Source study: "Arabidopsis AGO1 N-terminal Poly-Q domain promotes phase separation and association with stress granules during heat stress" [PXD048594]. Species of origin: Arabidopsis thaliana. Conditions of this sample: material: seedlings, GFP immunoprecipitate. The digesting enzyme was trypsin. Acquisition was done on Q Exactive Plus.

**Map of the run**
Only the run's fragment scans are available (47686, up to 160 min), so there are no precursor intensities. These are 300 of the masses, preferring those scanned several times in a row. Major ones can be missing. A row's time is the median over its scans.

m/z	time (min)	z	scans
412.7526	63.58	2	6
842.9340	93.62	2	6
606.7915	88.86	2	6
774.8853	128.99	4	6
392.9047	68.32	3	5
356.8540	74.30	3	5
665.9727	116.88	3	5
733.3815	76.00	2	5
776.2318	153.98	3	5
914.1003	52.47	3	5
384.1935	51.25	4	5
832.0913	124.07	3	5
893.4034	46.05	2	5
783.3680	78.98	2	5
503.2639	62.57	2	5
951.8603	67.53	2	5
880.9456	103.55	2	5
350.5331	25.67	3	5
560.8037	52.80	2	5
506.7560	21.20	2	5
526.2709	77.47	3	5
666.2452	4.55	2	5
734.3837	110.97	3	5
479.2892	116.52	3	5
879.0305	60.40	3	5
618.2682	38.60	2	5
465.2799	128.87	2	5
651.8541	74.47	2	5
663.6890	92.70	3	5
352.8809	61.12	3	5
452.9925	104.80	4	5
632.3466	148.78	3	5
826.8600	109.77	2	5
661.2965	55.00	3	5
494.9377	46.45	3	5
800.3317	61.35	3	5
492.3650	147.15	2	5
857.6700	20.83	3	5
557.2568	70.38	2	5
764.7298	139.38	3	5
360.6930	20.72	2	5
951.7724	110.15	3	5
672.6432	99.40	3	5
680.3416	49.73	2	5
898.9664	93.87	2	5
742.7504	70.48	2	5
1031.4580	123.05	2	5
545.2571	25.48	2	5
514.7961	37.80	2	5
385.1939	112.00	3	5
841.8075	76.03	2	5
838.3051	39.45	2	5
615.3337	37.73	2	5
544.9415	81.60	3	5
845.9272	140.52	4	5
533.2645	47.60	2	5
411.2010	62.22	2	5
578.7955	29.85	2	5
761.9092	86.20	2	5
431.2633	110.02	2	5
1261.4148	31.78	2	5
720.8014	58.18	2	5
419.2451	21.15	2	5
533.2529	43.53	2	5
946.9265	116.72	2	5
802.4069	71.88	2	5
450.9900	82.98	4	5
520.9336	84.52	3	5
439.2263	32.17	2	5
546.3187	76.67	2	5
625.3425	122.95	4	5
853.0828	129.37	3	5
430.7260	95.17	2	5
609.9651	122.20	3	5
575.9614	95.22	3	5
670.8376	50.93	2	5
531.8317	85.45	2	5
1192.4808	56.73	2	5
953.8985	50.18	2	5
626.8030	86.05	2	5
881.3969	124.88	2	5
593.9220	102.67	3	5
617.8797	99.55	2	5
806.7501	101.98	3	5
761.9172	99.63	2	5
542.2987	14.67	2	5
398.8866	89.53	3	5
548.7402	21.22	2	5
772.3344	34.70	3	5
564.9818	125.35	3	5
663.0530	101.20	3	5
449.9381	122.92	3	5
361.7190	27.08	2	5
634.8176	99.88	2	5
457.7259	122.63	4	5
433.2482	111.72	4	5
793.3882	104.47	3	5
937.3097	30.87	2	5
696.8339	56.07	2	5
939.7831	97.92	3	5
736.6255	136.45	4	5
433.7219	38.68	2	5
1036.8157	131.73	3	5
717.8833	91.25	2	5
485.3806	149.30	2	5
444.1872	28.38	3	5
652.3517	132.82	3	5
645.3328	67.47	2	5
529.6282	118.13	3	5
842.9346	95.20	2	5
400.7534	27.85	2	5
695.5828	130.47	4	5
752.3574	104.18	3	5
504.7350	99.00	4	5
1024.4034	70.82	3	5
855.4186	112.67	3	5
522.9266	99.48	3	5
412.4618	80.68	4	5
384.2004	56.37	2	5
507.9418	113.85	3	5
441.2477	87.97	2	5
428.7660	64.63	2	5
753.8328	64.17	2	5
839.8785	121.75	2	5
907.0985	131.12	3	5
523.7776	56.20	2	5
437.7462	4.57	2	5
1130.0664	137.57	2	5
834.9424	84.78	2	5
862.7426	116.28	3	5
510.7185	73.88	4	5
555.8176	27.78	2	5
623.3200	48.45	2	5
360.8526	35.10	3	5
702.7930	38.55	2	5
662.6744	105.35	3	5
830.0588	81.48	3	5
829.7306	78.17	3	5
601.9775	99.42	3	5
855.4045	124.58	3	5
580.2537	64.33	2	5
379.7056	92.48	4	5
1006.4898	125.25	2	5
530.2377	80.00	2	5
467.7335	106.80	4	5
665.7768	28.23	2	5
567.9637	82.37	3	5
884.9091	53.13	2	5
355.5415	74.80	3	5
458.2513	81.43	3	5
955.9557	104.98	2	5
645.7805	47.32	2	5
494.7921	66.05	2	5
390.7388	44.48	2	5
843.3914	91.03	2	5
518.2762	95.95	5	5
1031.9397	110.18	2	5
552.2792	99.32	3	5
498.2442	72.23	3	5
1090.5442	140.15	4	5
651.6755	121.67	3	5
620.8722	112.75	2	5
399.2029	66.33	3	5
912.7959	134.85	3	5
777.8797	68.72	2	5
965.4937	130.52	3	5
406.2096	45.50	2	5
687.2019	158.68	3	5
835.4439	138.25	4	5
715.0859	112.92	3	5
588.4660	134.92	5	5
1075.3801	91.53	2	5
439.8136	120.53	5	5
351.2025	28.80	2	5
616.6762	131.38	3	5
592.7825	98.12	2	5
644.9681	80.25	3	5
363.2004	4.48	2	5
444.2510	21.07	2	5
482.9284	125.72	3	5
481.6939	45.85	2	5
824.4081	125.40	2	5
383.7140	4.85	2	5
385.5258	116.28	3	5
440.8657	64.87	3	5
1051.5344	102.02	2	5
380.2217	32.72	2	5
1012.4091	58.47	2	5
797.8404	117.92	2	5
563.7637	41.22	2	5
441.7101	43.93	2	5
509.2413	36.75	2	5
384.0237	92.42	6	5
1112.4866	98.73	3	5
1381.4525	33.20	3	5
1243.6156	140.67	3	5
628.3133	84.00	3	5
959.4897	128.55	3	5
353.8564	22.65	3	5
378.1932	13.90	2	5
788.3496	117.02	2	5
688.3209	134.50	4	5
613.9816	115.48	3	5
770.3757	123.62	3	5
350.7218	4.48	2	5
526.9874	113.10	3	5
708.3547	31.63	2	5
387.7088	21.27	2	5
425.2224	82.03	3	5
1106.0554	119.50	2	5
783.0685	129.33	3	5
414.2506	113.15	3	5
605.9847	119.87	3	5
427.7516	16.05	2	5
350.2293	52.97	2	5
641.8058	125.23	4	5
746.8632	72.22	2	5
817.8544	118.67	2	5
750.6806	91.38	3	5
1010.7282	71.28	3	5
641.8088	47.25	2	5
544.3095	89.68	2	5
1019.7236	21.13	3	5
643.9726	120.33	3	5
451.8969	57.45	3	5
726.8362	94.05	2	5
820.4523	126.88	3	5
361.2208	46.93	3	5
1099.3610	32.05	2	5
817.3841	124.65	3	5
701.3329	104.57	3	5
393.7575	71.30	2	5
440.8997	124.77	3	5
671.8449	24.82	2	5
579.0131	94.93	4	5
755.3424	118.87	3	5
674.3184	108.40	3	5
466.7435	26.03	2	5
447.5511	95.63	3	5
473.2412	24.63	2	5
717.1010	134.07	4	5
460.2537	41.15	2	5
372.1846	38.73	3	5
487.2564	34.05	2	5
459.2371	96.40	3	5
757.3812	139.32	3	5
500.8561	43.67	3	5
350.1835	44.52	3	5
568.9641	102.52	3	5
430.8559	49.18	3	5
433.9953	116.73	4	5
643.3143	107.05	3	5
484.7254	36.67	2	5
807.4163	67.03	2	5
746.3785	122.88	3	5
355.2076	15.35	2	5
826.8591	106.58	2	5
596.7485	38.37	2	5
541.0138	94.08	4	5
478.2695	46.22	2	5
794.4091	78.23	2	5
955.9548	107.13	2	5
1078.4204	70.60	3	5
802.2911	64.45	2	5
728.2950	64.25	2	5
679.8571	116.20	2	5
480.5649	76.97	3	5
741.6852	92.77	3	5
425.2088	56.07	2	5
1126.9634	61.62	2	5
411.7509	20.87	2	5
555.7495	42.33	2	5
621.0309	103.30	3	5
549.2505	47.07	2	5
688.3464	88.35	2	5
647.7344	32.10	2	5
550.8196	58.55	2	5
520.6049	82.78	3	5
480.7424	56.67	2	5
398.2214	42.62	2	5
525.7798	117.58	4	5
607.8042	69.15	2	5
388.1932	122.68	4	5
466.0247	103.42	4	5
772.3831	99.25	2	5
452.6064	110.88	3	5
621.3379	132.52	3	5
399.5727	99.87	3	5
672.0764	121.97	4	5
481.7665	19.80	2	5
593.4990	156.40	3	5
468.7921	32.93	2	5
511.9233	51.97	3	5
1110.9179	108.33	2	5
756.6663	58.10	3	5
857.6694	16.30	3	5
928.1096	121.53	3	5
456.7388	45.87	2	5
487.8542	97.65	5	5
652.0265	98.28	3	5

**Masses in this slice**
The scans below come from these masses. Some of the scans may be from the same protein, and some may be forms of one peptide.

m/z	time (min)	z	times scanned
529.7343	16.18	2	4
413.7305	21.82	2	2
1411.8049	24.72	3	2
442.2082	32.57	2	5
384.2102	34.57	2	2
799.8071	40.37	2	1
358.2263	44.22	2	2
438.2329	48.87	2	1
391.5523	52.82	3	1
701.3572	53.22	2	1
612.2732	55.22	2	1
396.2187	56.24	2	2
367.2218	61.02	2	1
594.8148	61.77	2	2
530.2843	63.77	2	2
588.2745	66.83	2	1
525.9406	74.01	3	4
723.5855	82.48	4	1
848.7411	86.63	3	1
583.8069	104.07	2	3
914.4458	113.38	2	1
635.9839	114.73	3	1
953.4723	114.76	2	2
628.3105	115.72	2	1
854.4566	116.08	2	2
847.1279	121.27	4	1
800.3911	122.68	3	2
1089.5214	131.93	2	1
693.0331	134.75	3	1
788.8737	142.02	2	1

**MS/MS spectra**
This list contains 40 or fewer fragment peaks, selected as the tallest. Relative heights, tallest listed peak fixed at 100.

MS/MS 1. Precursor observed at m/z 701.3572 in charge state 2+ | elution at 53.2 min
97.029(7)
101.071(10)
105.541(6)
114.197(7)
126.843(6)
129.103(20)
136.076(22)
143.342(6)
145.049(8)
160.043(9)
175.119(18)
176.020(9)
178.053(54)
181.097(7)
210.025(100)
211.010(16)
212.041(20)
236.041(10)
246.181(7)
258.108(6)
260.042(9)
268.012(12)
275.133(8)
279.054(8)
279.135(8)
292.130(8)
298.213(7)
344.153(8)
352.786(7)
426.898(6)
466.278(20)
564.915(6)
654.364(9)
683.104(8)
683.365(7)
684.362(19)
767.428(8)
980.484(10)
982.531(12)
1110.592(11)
Matches:
- YQQSQISTPPPR, 99%
From: Casein kinase 1-like protein 2 (CKL2, Q9CAI5)
Ion assignments:
136.08	imm(Y)
466.28	y4
175.12	y1
982.53	y9
1110.59	y10
101.07	imm(Q)
654.36	y6
292.13	b2

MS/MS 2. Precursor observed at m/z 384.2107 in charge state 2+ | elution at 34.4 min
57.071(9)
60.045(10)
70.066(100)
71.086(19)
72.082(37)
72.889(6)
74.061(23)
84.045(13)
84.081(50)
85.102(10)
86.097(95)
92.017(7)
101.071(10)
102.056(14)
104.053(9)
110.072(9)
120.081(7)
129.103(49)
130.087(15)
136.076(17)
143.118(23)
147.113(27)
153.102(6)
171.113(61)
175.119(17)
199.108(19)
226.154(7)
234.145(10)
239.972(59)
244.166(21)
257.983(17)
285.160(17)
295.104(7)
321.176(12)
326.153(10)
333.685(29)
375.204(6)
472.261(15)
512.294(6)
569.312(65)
Matches:
- TPPPMPK, 99%
From: Protein HHL1, chloroplastic (HHL1, Q8LDL0)
Ion assignments:
70.07	imm(P)
569.31	y5
171.11	a2
84.08	imm(K-NH3)
129.10	y1-H2O
333.69	y6++
147.11	y1
74.06	a1
244.17	y2
199.11	b2
285.16	y5++
130.09	y1-NH3
472.26	y4
326.15	int(PPM)
104.05	imm(M)
226.15	y2-H2O
375.20	y3

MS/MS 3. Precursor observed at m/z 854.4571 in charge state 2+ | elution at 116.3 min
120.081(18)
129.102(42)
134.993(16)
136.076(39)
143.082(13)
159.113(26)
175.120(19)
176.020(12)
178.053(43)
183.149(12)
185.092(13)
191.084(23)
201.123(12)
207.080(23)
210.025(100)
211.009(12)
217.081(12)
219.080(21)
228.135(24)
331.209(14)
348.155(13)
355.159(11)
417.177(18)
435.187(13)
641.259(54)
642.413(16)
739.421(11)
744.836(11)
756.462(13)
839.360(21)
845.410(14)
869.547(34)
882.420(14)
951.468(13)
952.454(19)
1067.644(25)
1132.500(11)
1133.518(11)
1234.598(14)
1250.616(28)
Matches:
- VKTTVINLPTPSYSMG, 90%
From: NADP-dependent glyceraldehyde-3-phosphate dehydrogenase (ALDH11A3, Q1WIQ6)
Ion assignments:
641.26	y6
136.08	imm(Y)
869.55	b8
1067.64	b10
207.08	y2
839.36	y8
952.45	y9
642.41	b6
756.46	b7
348.16	int(PSY)
435.19	int(PSYS)

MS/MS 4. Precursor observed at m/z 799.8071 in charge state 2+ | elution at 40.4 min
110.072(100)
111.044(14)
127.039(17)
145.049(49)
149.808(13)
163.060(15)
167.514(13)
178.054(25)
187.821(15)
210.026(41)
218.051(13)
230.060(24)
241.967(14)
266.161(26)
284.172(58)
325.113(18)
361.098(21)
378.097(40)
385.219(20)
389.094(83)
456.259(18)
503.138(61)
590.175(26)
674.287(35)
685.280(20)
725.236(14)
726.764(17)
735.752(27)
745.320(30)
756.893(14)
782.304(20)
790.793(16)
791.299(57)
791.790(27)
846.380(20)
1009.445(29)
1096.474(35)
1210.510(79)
Matches: no peptide assigned

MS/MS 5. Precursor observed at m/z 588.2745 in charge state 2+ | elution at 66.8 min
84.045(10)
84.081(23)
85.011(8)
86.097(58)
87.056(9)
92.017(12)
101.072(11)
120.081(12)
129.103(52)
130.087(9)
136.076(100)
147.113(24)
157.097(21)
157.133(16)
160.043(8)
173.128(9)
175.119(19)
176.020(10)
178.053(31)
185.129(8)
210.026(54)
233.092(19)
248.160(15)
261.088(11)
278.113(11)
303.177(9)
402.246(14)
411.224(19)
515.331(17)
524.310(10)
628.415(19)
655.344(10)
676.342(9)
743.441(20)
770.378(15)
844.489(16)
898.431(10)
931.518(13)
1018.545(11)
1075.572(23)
Matches:
- YNQDMIYTK, 99%
From: Myosin-1 (VIII-1, Q9LHE9) (or a close relative)
Ion assignments:
136.08	imm(Y)
86.10	imm(L/I)
129.10	y1-H2O
147.11	y1
84.08	imm(K-NH3)
411.22	y3
248.16	y2
770.38	y6
261.09	b2-NH3
101.07	imm(Q)
278.11	b2
655.34	y5
898.43	y7
84.05	imm(Q-NH3)
524.31	y4
87.06	imm(N)
130.09	y1-NH3
Likely interfering peptide: VGSSTDLIVQR [z=2] - b2 157.10, y1 175.12, y2 303.18, y3 402.25, y4 515.33, y5 628.42, y6 743.44, y7 844.49, y8 931.52, y10 1075.57

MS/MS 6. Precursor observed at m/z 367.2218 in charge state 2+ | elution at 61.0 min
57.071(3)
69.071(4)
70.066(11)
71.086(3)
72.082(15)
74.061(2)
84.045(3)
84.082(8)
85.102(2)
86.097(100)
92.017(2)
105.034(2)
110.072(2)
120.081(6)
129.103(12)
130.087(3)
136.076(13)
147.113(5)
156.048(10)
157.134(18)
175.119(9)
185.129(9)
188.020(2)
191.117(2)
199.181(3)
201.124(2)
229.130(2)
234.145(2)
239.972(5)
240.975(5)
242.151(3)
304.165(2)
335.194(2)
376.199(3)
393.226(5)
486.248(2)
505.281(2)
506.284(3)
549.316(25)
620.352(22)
Matches:
- IAGVFAR, 95%
From: Acetolactate synthase small subunit 1, chloroplastic (AHASS1, Q93YZ7) (or a close relative)
Ion assignments:
86.10	imm(L/I)
549.32	y5
620.35	y6
157.13	a2
72.08	imm(V)
175.12	y1
185.13	b2
120.08	imm(F)
393.23	y3
376.20	y3-NH3
242.15	b3
304.17	int(GVF)
229.13	y2-NH3

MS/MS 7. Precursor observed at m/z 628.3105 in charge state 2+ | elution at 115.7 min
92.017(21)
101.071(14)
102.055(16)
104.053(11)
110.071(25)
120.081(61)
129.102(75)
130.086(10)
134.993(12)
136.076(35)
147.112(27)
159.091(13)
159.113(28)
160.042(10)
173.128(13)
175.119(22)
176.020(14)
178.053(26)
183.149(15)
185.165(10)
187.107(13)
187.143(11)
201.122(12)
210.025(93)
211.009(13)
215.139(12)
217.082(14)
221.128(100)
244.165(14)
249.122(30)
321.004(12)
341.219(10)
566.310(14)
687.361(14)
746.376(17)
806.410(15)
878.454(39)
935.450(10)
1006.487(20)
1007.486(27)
Matches:
- TFEPTNPFFR, 70%
From: B3 domain-containing transcription factor VRN1 (VRN1, Q8L3W1), if the peptide is right
Ion assignments:
221.13	a2
120.08	imm(F)
878.45	y7
249.12	b2
1007.49	y8
175.12	y1
102.06	imm(E)
566.31	y4

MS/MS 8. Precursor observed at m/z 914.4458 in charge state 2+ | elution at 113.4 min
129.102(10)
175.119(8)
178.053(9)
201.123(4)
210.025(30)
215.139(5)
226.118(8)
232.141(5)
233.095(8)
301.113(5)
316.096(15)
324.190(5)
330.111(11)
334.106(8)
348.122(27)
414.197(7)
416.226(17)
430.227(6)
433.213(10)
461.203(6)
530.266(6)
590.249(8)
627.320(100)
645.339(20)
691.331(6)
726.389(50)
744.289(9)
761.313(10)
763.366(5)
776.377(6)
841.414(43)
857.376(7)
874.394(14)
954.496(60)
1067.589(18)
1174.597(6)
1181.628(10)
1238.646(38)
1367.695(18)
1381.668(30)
Matches:
- MTDLEGNIIDVPNPSGR, 99%
From: hypothetical protein (At3g18790, A0A384KQ28)
Ion assignments:
627.32	y6
954.50	y9
726.39	y7
841.41	y8
1238.65	y12
348.12	b3
1367.70	y13
1067.59	y10
416.23	y4
874.39	b8
330.11	b3-H2O
1181.63	y11
433.21	a4
761.31	b7
744.29	b7-NH3
590.25	b5
175.12	y1
233.10	b2
414.20	int(LEGN)
857.38	b8-NH3
461.20	b4
530.27	y5
301.11	int(EGN)
232.14	y2

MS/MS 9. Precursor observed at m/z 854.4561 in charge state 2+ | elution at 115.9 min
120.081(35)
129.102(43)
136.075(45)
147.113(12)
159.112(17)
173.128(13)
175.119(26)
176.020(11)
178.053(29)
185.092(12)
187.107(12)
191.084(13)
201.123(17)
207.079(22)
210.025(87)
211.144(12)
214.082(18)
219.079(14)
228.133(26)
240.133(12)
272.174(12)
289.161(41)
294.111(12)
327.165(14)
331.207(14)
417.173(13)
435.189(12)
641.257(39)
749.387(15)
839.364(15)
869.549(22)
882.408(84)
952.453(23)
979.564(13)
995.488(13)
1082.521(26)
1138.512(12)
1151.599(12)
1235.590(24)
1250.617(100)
Same precursor as scan 3 and at about the same time. Shared peaks include scan 3's b8, y2, y6, y8 and y9.
Matches:
- VKTTVINLPTPSYSMG, 90%
From: NADP-dependent glyceraldehyde-3-phosphate dehydrogenase (ALDH11A3, Q1WIQ6)
Ion assignments:
136.08	imm(Y)
641.26	y6
952.45	y9
207.08	y2
869.55	b8
839.36	y8
294.11	y3
211.14	b2-NH3

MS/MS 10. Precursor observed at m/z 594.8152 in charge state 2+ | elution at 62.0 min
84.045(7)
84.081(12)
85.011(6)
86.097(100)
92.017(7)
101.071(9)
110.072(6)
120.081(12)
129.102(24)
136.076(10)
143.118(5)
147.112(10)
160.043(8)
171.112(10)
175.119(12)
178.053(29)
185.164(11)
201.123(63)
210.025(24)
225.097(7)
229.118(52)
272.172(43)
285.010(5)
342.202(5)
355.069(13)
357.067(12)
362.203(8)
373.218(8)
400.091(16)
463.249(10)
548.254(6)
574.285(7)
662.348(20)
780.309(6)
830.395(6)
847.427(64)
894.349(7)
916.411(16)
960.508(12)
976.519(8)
Matches:
- LDLSNNNLTGK, 90%
From: Probable LRR receptor-like serine/threonine-protein kinase At4g20450 (At4g20450, C0LGQ7)
Ion assignments:
86.10	imm(L/I)
847.43	y8
201.12	a2
229.12	b2
129.10	y1-H2O
84.08	imm(K-NH3)
960.51	y9
147.11	y1
830.40	y8-NH3
342.20	b3

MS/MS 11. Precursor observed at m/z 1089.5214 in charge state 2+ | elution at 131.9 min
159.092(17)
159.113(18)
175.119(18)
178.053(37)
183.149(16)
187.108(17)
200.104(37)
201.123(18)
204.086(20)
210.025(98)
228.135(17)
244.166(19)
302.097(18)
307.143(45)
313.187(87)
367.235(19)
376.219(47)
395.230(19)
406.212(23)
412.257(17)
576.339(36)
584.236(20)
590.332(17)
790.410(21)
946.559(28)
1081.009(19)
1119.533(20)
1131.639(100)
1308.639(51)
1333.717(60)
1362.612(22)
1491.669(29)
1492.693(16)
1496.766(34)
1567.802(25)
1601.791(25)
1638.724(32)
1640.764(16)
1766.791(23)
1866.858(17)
Matches:
- QALVQFENEEEAAEALVC[Carbamidomethyl]K, 99%
From: Polypyrimidine tract-binding protein homolog 3 (At1g43190, Q6ICX4)
Ion assignments:
313.19	b3
307.14	y2
200.10	b2
1638.72	y14
1491.67	y13
406.21	y3
1766.79	y15
1362.61	y12
790.41	y7
1119.53	y10
1081.01	precursor-NH3++
395.23	b4-NH3
412.26	b4
590.33	y5

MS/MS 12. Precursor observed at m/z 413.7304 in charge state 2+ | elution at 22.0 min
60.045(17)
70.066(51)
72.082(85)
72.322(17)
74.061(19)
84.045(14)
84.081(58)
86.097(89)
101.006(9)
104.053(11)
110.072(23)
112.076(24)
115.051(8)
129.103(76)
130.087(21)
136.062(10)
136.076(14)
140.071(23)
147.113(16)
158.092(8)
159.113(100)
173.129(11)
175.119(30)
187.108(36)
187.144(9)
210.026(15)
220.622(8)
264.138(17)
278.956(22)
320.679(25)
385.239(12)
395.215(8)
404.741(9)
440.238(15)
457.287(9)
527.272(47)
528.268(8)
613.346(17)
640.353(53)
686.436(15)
Matches:
- SVISHQR, 95%
From: hypothetical protein (AT9943_LOCUS10370, A0A7G2EKQ1)
Ion assignments:
159.11	a2
86.10	imm(L/I)
72.08	imm(V)
640.35	y5
527.27	y4
187.11	b2
175.12	y1
320.68	y5++
110.07	imm(H)
264.14	y4++
60.05	a1
440.24	y3
84.05	imm(Q-NH3)
158.09	y1-NH3

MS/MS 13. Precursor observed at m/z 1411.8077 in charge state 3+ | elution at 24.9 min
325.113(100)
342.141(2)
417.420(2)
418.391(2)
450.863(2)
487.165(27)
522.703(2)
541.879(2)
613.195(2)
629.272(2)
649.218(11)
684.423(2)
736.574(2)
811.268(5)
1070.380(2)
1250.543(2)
Matches: none found

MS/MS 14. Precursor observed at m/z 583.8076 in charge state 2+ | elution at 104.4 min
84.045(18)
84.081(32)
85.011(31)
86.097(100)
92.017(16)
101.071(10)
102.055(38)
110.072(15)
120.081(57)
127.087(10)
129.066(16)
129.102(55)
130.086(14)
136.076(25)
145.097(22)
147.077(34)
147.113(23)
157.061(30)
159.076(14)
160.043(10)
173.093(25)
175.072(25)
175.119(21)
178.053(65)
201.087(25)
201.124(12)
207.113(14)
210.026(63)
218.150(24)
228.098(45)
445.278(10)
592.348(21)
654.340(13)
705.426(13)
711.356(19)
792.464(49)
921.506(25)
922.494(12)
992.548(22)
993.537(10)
Matches:
- SSAESLFNLAK, 99%
From: TOG domain-containing protein (AN1_LOCUS22780, A0A654G2K9)
Ion assignments:
86.10	imm(L/I)
120.08	imm(F)
129.10	y1-H2O
792.46	y7
228.10	b3-H2O
102.06	imm(E)
147.08	a2
84.08	imm(K-NH3)
157.06	b2-H2O
201.09	int(AE)
921.51	y8
175.07	b2
173.09	int(AE-CO)
218.15	y2
147.11	y1
992.55	y9
592.35	y5
84.05	imm(E-H2O)
159.08	int(SA)
130.09	y1-NH3
705.43	y6
201.12	y2-NH3
445.28	y4

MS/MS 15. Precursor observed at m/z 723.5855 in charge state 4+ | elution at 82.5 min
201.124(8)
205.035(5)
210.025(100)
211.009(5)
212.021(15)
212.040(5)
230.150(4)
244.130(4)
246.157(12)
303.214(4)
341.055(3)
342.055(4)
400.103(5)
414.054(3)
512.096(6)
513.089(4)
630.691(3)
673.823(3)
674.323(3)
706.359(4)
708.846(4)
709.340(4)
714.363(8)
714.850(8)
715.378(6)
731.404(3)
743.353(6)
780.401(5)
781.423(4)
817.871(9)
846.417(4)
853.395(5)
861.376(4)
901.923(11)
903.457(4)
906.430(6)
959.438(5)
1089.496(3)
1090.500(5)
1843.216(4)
Matches:
- VEKEMGATQDPASMAANQEGKEEVDAR, 90%
From: Polyadenylate-binding protein 3 (PABN3, Q9LX90)
Ion assignments:
246.16	y2
901.92	y17++
817.87	y15++
201.12	a2
853.40	y16++
959.44	y18++
903.46	y8
846.42	b8
708.85	y13++
1089.50	b10
674.32	b6

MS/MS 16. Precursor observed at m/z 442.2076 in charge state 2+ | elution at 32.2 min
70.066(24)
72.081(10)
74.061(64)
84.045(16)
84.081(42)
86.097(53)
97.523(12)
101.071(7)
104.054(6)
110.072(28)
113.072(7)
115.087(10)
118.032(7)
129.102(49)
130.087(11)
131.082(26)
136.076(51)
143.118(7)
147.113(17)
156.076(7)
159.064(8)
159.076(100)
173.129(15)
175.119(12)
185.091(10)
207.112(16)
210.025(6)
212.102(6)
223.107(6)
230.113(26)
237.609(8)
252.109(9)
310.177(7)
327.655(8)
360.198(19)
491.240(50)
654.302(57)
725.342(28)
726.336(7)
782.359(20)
Matches:
- TGAYMNRA, 99%
From: Elongation factor P (EF-P) family protein (At3g08740, A0A654F590)
Ion assignments:
159.08	b2
74.06	a1
654.30	y5
136.08	imm(Y)
491.24	y4
725.34	y6
131.08	a2
230.11	b3
782.36	y7
360.20	y3
327.66	y5++
237.61	y4-NH3++
212.10	b3-H2O
104.05	imm(M)

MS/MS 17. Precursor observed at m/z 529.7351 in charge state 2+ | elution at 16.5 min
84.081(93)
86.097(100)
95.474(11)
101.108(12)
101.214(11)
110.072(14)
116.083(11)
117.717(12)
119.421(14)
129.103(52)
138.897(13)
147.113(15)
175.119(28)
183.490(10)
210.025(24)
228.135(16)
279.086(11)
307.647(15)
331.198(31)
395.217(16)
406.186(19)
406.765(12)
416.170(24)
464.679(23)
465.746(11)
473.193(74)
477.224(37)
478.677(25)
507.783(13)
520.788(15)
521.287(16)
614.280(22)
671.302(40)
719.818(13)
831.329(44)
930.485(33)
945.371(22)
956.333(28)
Matches:
- INC[Carbamidomethyl]GHAC[Carbamidomethyl]AR, 99%
From: Gibberellin-regulated protein 9 (GASA9, Q8GWK5)
Ion assignments:
86.10	imm(L/I)
473.19	y8++
831.33	y7
671.30	y6
477.22	y4
175.12	y1
416.17	y7++
464.68	y8-NH3++
614.28	y5
945.37	y8
406.19	y3
228.14	b2
307.65	y5++
110.07	imm(H)

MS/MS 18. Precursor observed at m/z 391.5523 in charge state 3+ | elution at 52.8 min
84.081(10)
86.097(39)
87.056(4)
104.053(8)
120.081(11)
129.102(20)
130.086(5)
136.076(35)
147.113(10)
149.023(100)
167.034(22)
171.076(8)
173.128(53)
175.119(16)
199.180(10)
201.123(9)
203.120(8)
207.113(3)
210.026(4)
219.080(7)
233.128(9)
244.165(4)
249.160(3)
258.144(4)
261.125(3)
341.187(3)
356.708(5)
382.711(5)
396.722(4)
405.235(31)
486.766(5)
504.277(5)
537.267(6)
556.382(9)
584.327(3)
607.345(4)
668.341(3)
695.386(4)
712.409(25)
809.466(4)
Matches:
- SLYPPRPTNK, 90%
From: Protein DUF642 L-GALACTONO-1,4-LACTONE-RESPONSIVE GENE 2 (DGR2, Q94F20)
Ion assignments:
173.13	a2
86.10	imm(L/I)
136.08	imm(Y)
405.24	y7++
712.41	y6
129.10	y1-H2O
84.08	imm(K-NH3)
147.11	y1
233.13	int(YP-CO)
201.12	b2
356.71	y6++
130.09	y1-NH3
486.77	y8++
87.06	imm(N)
396.72	y7-NH3++
695.39	y6-NH3
809.47	y7
261.13	int(YP)

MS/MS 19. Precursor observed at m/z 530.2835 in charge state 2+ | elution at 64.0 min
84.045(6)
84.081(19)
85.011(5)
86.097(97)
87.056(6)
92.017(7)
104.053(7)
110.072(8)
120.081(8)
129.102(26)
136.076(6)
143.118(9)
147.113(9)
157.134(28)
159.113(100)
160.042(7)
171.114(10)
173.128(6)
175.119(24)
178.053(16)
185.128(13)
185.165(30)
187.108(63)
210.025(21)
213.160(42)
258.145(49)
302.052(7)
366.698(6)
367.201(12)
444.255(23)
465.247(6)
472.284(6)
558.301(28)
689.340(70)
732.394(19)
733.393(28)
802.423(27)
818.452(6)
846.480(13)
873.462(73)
Matches:
- SVAIMNPATR, 99%
From: NADP-dependent glyceraldehyde-3-phosphate dehydrogenase (ALDH11A3, Q1WIQ6)
Ion assignments:
159.11	a2
86.10	imm(L/I)
873.46	y8
689.34	y6
187.11	b2
258.15	b3
157.13	int(AI-CO)
558.30	y5
802.42	y7
175.12	y1
444.26	y4
185.13	int(AI)
171.11	int(VA)
143.12	int(VA-CO)
104.05	imm(M)
87.06	imm(N)

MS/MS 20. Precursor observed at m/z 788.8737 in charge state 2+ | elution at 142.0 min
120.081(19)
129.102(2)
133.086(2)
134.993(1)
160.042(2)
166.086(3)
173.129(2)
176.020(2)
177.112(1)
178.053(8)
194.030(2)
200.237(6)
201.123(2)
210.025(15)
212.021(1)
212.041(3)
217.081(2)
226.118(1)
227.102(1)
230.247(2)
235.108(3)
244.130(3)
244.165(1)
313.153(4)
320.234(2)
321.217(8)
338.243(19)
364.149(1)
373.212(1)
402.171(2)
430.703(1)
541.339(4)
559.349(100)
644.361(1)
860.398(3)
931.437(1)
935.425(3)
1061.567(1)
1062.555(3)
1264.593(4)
Matches:
- DKVSLTC[Carbamidomethyl]MITDFF, 85%
Ion assignments:
120.08	imm(F)
313.15	y2
1264.59	b11
935.43	b8
244.13	b2
166.09	y1
226.12	b2-H2O
227.10	b2-NH3
644.36	b6

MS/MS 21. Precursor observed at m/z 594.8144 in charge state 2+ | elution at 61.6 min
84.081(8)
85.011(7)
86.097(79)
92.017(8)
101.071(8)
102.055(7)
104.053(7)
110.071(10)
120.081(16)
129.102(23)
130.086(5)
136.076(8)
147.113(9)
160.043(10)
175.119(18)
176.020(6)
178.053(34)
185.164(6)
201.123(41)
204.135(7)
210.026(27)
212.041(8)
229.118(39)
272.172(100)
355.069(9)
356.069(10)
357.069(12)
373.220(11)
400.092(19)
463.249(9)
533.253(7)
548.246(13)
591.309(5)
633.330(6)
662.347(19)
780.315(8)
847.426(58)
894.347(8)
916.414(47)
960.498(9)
The same precursor as scan 10 and at about the same time. Shared peaks include scan 10's b2, y1 and y8.
Matches:
- LDLSNNNLTGK, 90%
From: Probable LRR receptor-like serine/threonine-protein kinase At4g20450 (At4g20450, C0LGQ7)
Ion assignments:
86.10	imm(L/I)
847.43	y8
201.12	a2
229.12	b2
129.10	y1-H2O
147.11	y1
84.08	imm(K-NH3)
204.14	y2
130.09	y1-NH3

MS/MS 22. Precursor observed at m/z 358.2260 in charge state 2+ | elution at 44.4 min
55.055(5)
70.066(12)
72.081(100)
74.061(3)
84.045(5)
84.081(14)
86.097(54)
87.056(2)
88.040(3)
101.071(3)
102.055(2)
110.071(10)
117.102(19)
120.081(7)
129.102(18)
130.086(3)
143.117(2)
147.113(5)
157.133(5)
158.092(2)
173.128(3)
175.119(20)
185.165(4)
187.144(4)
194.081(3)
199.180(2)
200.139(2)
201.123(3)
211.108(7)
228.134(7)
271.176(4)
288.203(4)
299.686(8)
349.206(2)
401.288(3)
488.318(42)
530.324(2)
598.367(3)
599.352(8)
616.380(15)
Matches:
- LGGSIIR, 35%
- AVGSLIR, 10%
From: Polypyrimidine tract-binding protein homolog 3 (At1g43190, Q6ICX4) (or a close relative), if the peptide is right
Ion assignments, taking the likeliest candidate:
86.10	imm(L/I)
488.32	y4
175.12	y1
228.13	b3
288.20	y2
271.18	y2-NH3
401.29	y3
200.14	a3
143.12	a2
158.09	y1-NH3

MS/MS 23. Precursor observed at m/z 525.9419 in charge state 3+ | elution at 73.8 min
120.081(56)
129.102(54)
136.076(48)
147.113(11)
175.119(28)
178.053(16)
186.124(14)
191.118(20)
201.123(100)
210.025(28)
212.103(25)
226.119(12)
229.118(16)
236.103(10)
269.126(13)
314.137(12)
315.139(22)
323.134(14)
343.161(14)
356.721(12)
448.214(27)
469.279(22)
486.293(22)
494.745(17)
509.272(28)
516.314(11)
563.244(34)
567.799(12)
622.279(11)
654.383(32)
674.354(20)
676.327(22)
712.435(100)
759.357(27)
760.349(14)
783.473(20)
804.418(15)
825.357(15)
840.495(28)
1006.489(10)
Matches:
- DINVKW[Oxidation]KIDGSER, 90%
Ion assignments:
201.12	a2
563.24	y5
175.12	y1
448.21	y4
676.33	y6
674.35	y11++
494.75	y8-H2O++
229.12	b2
804.42	y7
343.16	b3
567.80	y9++
1006.49	y8

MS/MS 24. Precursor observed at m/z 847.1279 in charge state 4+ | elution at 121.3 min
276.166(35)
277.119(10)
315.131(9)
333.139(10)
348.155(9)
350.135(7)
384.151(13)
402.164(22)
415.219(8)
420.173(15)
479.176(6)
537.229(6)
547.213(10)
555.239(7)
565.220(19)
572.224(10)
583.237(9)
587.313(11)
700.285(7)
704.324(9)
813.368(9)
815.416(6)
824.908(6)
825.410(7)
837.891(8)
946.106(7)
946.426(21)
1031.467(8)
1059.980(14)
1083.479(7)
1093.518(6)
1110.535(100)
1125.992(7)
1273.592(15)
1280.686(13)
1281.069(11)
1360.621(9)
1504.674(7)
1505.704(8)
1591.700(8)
Matches:
- SDFEAPSSTMTIGHGGGYYPRDEDLDVPDTR, 90%
From: Nuclear speckle RNA-binding protein A (NSRA, A1A6K6)
Ion assignments:
276.17	y2
1059.98	y19++
587.31	y5
1031.47	y18++
946.11	y26+++
350.14	b3
479.18	b4
815.42	y7

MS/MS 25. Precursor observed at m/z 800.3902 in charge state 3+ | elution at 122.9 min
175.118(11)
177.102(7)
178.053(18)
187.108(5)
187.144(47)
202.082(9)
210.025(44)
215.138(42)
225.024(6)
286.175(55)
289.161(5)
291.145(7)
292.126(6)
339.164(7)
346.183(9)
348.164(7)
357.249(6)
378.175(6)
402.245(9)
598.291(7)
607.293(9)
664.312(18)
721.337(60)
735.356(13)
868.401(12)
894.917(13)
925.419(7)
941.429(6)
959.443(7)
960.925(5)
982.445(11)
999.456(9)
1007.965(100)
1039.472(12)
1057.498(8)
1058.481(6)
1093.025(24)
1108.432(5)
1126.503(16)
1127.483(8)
Matches:
- TIAVPEGFDYELYNRNDINR, 90%
From: UDP-arabinopyranose mutase 1 (RGP1, Q9SRT9)
Ion assignments:
1007.97	y16++
286.18	b3
187.14	a2
215.14	b2
1093.03	y18++
735.36	y11++
894.92	y14++
175.12	y1
402.25	y3
999.46	b17++
1057.50	y17++
959.44	y15++
289.16	y2
Likely interfering peptide: GGGFGGGSSFGGGSGFSGGGFGGGGFGGGR [z=3] - y4 346.18, y7 607.29, y8 664.31, y9 721.34, y10 868.40, y11 925.42, y12 982.45, y13 1039.47, y14 1126.50

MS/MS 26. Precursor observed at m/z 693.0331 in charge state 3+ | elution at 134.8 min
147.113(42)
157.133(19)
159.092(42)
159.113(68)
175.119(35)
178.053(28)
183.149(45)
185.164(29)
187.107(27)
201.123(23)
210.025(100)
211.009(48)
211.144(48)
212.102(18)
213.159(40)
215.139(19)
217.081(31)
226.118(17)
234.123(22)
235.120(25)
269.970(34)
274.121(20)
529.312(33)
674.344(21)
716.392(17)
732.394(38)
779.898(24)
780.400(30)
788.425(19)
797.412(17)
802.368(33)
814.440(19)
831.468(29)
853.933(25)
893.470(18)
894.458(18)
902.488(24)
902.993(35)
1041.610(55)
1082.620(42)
Matches:
- LC[Carbamidomethyl]PLYPHNPEVLLNELR, 90%
From: hypothetical protein (AT9943_LOCUS10370, A0A7G2EKQ1)
Ion assignments:
1082.62	y9
175.12	y1
902.99	y15++ iso1
902.49	y15++
274.12	b2
788.43	y13-H2O++
893.47	y15-H2O++
797.41	y13++

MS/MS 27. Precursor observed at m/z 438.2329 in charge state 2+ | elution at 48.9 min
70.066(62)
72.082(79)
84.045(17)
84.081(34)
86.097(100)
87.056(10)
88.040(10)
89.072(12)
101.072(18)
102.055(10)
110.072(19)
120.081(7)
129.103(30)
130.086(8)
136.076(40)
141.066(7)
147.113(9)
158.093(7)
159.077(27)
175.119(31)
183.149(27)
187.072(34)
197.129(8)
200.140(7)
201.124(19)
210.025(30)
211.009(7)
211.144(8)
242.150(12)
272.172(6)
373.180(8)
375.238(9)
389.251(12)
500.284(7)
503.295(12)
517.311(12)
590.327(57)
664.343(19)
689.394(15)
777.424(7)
Matches:
- DAVSQLSR, 99%
From: Polygalacturonase (At4g23500, A0A5S9XVT1)
Ion assignments:
86.10	imm(L/I)
72.08	imm(V)
590.33	y5
187.07	b2
175.12	y1
159.08	a2
201.12	int(LS)
101.07	imm(Q)
84.05	imm(Q-NH3)
689.39	y6
242.15	int(QL)
503.30	y4
88.04	a1
375.24	y3
158.09	y1-NH3

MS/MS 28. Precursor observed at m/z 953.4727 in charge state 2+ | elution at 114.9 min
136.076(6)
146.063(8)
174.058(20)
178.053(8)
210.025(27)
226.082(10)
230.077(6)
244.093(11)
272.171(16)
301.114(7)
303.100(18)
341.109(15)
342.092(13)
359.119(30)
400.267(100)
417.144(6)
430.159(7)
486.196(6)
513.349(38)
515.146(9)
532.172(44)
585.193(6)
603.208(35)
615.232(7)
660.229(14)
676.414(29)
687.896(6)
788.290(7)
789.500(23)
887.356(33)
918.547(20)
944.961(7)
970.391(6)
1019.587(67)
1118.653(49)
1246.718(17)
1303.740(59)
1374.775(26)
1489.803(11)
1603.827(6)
Matches:
- [Acetyl]-MENDAGQVTELYIPRK, 99%
From: Small ribosomal subunit protein eS21z (RPS21B, Q9M337)
Ion assignments:
400.27	y3
1019.59	y8
1303.74	y11
1118.65	y9
532.17	b4
513.35	y4
603.21	b5
887.36	b8
359.12	int(END)
676.41	y5
1374.78	y12
789.50	y6
918.55	y7
174.06	b1
303.10	b2
1246.72	y10
341.11	int(END-H2O)
660.23	b6
1489.80	y13
244.09	int(EN)
226.08	int(EN-H2O)
515.15	b4-NH3
146.06	a1
788.29	b7
430.16	int(ENDA)
301.11	int(NDA)
944.96	precursor-NH3++
230.08	int(ND)
417.14	b3
136.08	imm(Y)
970.39	b9-H2O
687.90	y12++
585.19	b5-H2O

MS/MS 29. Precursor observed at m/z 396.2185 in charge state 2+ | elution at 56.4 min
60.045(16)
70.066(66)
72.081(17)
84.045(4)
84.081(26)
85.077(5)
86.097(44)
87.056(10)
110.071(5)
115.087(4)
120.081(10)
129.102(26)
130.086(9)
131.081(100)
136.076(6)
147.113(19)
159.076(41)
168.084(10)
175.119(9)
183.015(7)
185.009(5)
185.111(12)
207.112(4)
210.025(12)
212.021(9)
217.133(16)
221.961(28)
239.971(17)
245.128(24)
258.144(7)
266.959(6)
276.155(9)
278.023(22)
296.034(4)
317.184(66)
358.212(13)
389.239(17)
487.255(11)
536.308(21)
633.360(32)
Matches:
- SAPFLEK, 99%
From: Heat shock protein 90-5, chloroplastic (HSP90-5, Q9SIF2)
Ion assignments:
131.08	a2
317.18	y5++
70.07	imm(P)
86.10	imm(L/I)
159.08	b2
633.36	y5
84.08	imm(K-NH3)
129.10	y1-H2O
245.13	int(PF)
536.31	y4
147.11	y1
389.24	y3
217.13	int(PF-CO)
60.05	a1
358.21	int(PFL)
487.26	int(PFLE)
120.08	imm(F)
276.16	y2
130.09	y1-NH3
258.14	y2-H2O
84.05	imm(E-H2O)

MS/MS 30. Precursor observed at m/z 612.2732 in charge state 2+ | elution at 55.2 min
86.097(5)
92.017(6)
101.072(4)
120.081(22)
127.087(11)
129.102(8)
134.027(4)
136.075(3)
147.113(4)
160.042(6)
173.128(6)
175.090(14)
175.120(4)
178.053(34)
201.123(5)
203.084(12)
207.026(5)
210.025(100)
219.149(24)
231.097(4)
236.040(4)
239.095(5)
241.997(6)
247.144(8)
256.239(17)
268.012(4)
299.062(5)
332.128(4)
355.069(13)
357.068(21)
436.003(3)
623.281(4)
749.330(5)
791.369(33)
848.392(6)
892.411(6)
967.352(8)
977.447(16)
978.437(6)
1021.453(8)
Matches:
- AMETPASETMR, 99%
From: Topless-related protein 3 (TPR3, Q84JM4)
Ion assignments:
791.37	y7
175.09	a2
203.08	b2
1021.45	y9
892.41	y8
623.28	y5
332.13	b3
175.12	y1

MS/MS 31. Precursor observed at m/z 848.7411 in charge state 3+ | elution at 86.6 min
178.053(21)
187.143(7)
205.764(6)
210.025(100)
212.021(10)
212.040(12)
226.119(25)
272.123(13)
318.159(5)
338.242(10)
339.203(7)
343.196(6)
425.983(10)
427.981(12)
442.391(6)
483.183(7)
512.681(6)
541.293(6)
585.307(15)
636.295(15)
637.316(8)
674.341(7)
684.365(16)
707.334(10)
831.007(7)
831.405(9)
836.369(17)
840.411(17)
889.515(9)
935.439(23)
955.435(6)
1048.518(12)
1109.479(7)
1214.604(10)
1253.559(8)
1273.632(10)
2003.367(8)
Matches:
- EAAVLGTDSEPSNPQIVEAGSGSNSK, 90%
From: Casein kinase 1-like protein 2 (CKL2, Q9CAI5)
Ion assignments:
935.44	y10
836.37	y9
636.30	y7
272.12	b3
1048.52	y11
1273.63	y13
707.33	y8
637.32	y13++
1253.56	b13-H2O
339.20	int(PQI)
541.29	b6
955.44	b10-H2O

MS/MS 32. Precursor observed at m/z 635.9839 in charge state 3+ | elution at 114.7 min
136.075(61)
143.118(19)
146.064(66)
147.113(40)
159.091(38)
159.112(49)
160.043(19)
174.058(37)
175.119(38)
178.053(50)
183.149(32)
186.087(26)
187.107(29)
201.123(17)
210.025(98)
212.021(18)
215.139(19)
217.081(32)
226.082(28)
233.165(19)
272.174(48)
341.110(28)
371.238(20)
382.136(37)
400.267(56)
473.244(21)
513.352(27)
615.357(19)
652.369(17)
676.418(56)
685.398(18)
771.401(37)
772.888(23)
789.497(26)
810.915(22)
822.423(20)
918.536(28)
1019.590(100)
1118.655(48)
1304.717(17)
The same neutral mass as scan 28, at another charge and at about the same time. Recurring here: scan 28's b1, y3, y4, y5, y6, y7, y8 and y9.
Matches:
- [Acetyl]-MENDAGQVTELYIPRK, 99%
From: Small ribosomal subunit protein eS21z (RPS21B, Q9M337)
Ion assignments:
1019.59	y8
146.06	a1
136.08	imm(Y)
400.27	y3
676.42	y5
1118.66	y9
147.11	y1
174.06	b1
918.54	y7
513.35	y4
186.09	int(GQ)
789.50	y6
615.36	y10-NH3++
201.12	int(VT)
652.37	y11++

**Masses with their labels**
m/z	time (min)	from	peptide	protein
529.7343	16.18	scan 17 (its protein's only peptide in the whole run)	INC[Carbamidomethyl]GHAC[Carbamidomethyl]AR	GASA9 (rests on one peptide)
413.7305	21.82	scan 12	SVISHQR	hypothetical protein (A0A7G2EKQ1)
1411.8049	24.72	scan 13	unknown	-
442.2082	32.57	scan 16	TGAYMNRA	Elongation factor P (EF-P) family protein (A0A654F590)
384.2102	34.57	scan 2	TPPPMPK	HHL1
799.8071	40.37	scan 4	unknown	-
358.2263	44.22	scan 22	LGGSIIR (only a guess)	At1g43190 (or a close relative), if the peptide is right
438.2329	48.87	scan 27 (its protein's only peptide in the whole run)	DAVSQLSR	Polygalacturonase (A0A5S9XVT1) (rests on one peptide)
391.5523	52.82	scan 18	SLYPPRPTNK	DGR2
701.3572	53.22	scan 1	YQQSQISTPPPR	CKL2
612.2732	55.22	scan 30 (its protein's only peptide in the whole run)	AMETPASETMR	TPR3 (rests on one peptide)
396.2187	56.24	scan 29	SAPFLEK	HSP90-5
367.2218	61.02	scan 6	IAGVFAR	AHASS1 (or a close relative)
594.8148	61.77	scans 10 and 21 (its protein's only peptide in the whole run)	LDLSNNNLTGK	At4g20450 (rests on one peptide)
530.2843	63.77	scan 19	SVAIMNPATR	ALDH11A3
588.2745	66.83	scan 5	YNQDMIYTK	VIII-1 (or a close relative)
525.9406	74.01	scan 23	DINVKW[Oxidation]KIDGSER	-
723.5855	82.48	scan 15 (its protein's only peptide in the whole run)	VEKEMGATQDPASMAANQEGKEEVDAR	PABN3 (rests on one peptide)
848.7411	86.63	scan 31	EAAVLGTDSEPSNPQIVEAGSGSNSK	CKL2
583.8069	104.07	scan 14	SSAESLFNLAK	TOG domain-containing protein (A0A654G2K9)
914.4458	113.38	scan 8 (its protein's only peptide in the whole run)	MTDLEGNIIDVPNPSGR	hypothetical protein (A0A384KQ28) (rests on one peptide)
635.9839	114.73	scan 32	[Acetyl]-MENDAGQVTELYIPRK	RPS21B
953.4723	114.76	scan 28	[Acetyl]-MENDAGQVTELYIPRK	RPS21B
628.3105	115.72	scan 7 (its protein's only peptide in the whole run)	TFEPTNPFFR (uncertain)	VRN1, if the peptide is right (rests on one peptide)
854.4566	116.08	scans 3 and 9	VKTTVINLPTPSYSMG	ALDH11A3
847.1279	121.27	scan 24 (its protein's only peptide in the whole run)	SDFEAPSSTMTIGHGGGYYPRDEDLDVPDTR	NSRA (rests on one peptide)
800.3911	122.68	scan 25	TIAVPEGFDYELYNRNDINR	RGP1
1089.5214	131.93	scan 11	QALVQFENEEEAAEALVC[Carbamidomethyl]K	At1g43190
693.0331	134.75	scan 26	LC[Carbamidomethyl]PLYPHNPEVLLNELR	hypothetical protein (A0A7G2EKQ1)
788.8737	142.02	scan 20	DKVSLTC[Carbamidomethyl]MITDFF	-

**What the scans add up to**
- Scans 1 and 31: 2 peptides of Casein kinase 1-like protein 2 (CKL2, Q9CAI5). These scans cover residues 294-305 and 397-422 of its 465 residues.
- Scans 3, 9 and 19: 2 peptides of NADP-dependent glyceraldehyde-3-phosphate dehydrogenase (ALDH11A3, Q1WIQ6). These scans cover residues 32-41 and 481-496 of its 496 residues.
- Scans 12 and 26: 2 peptides of hypothetical protein (AT9943_LOCUS10370, A0A7G2EKQ1). These scans cover residues 36-42 and 324-340 of its 1276 residues.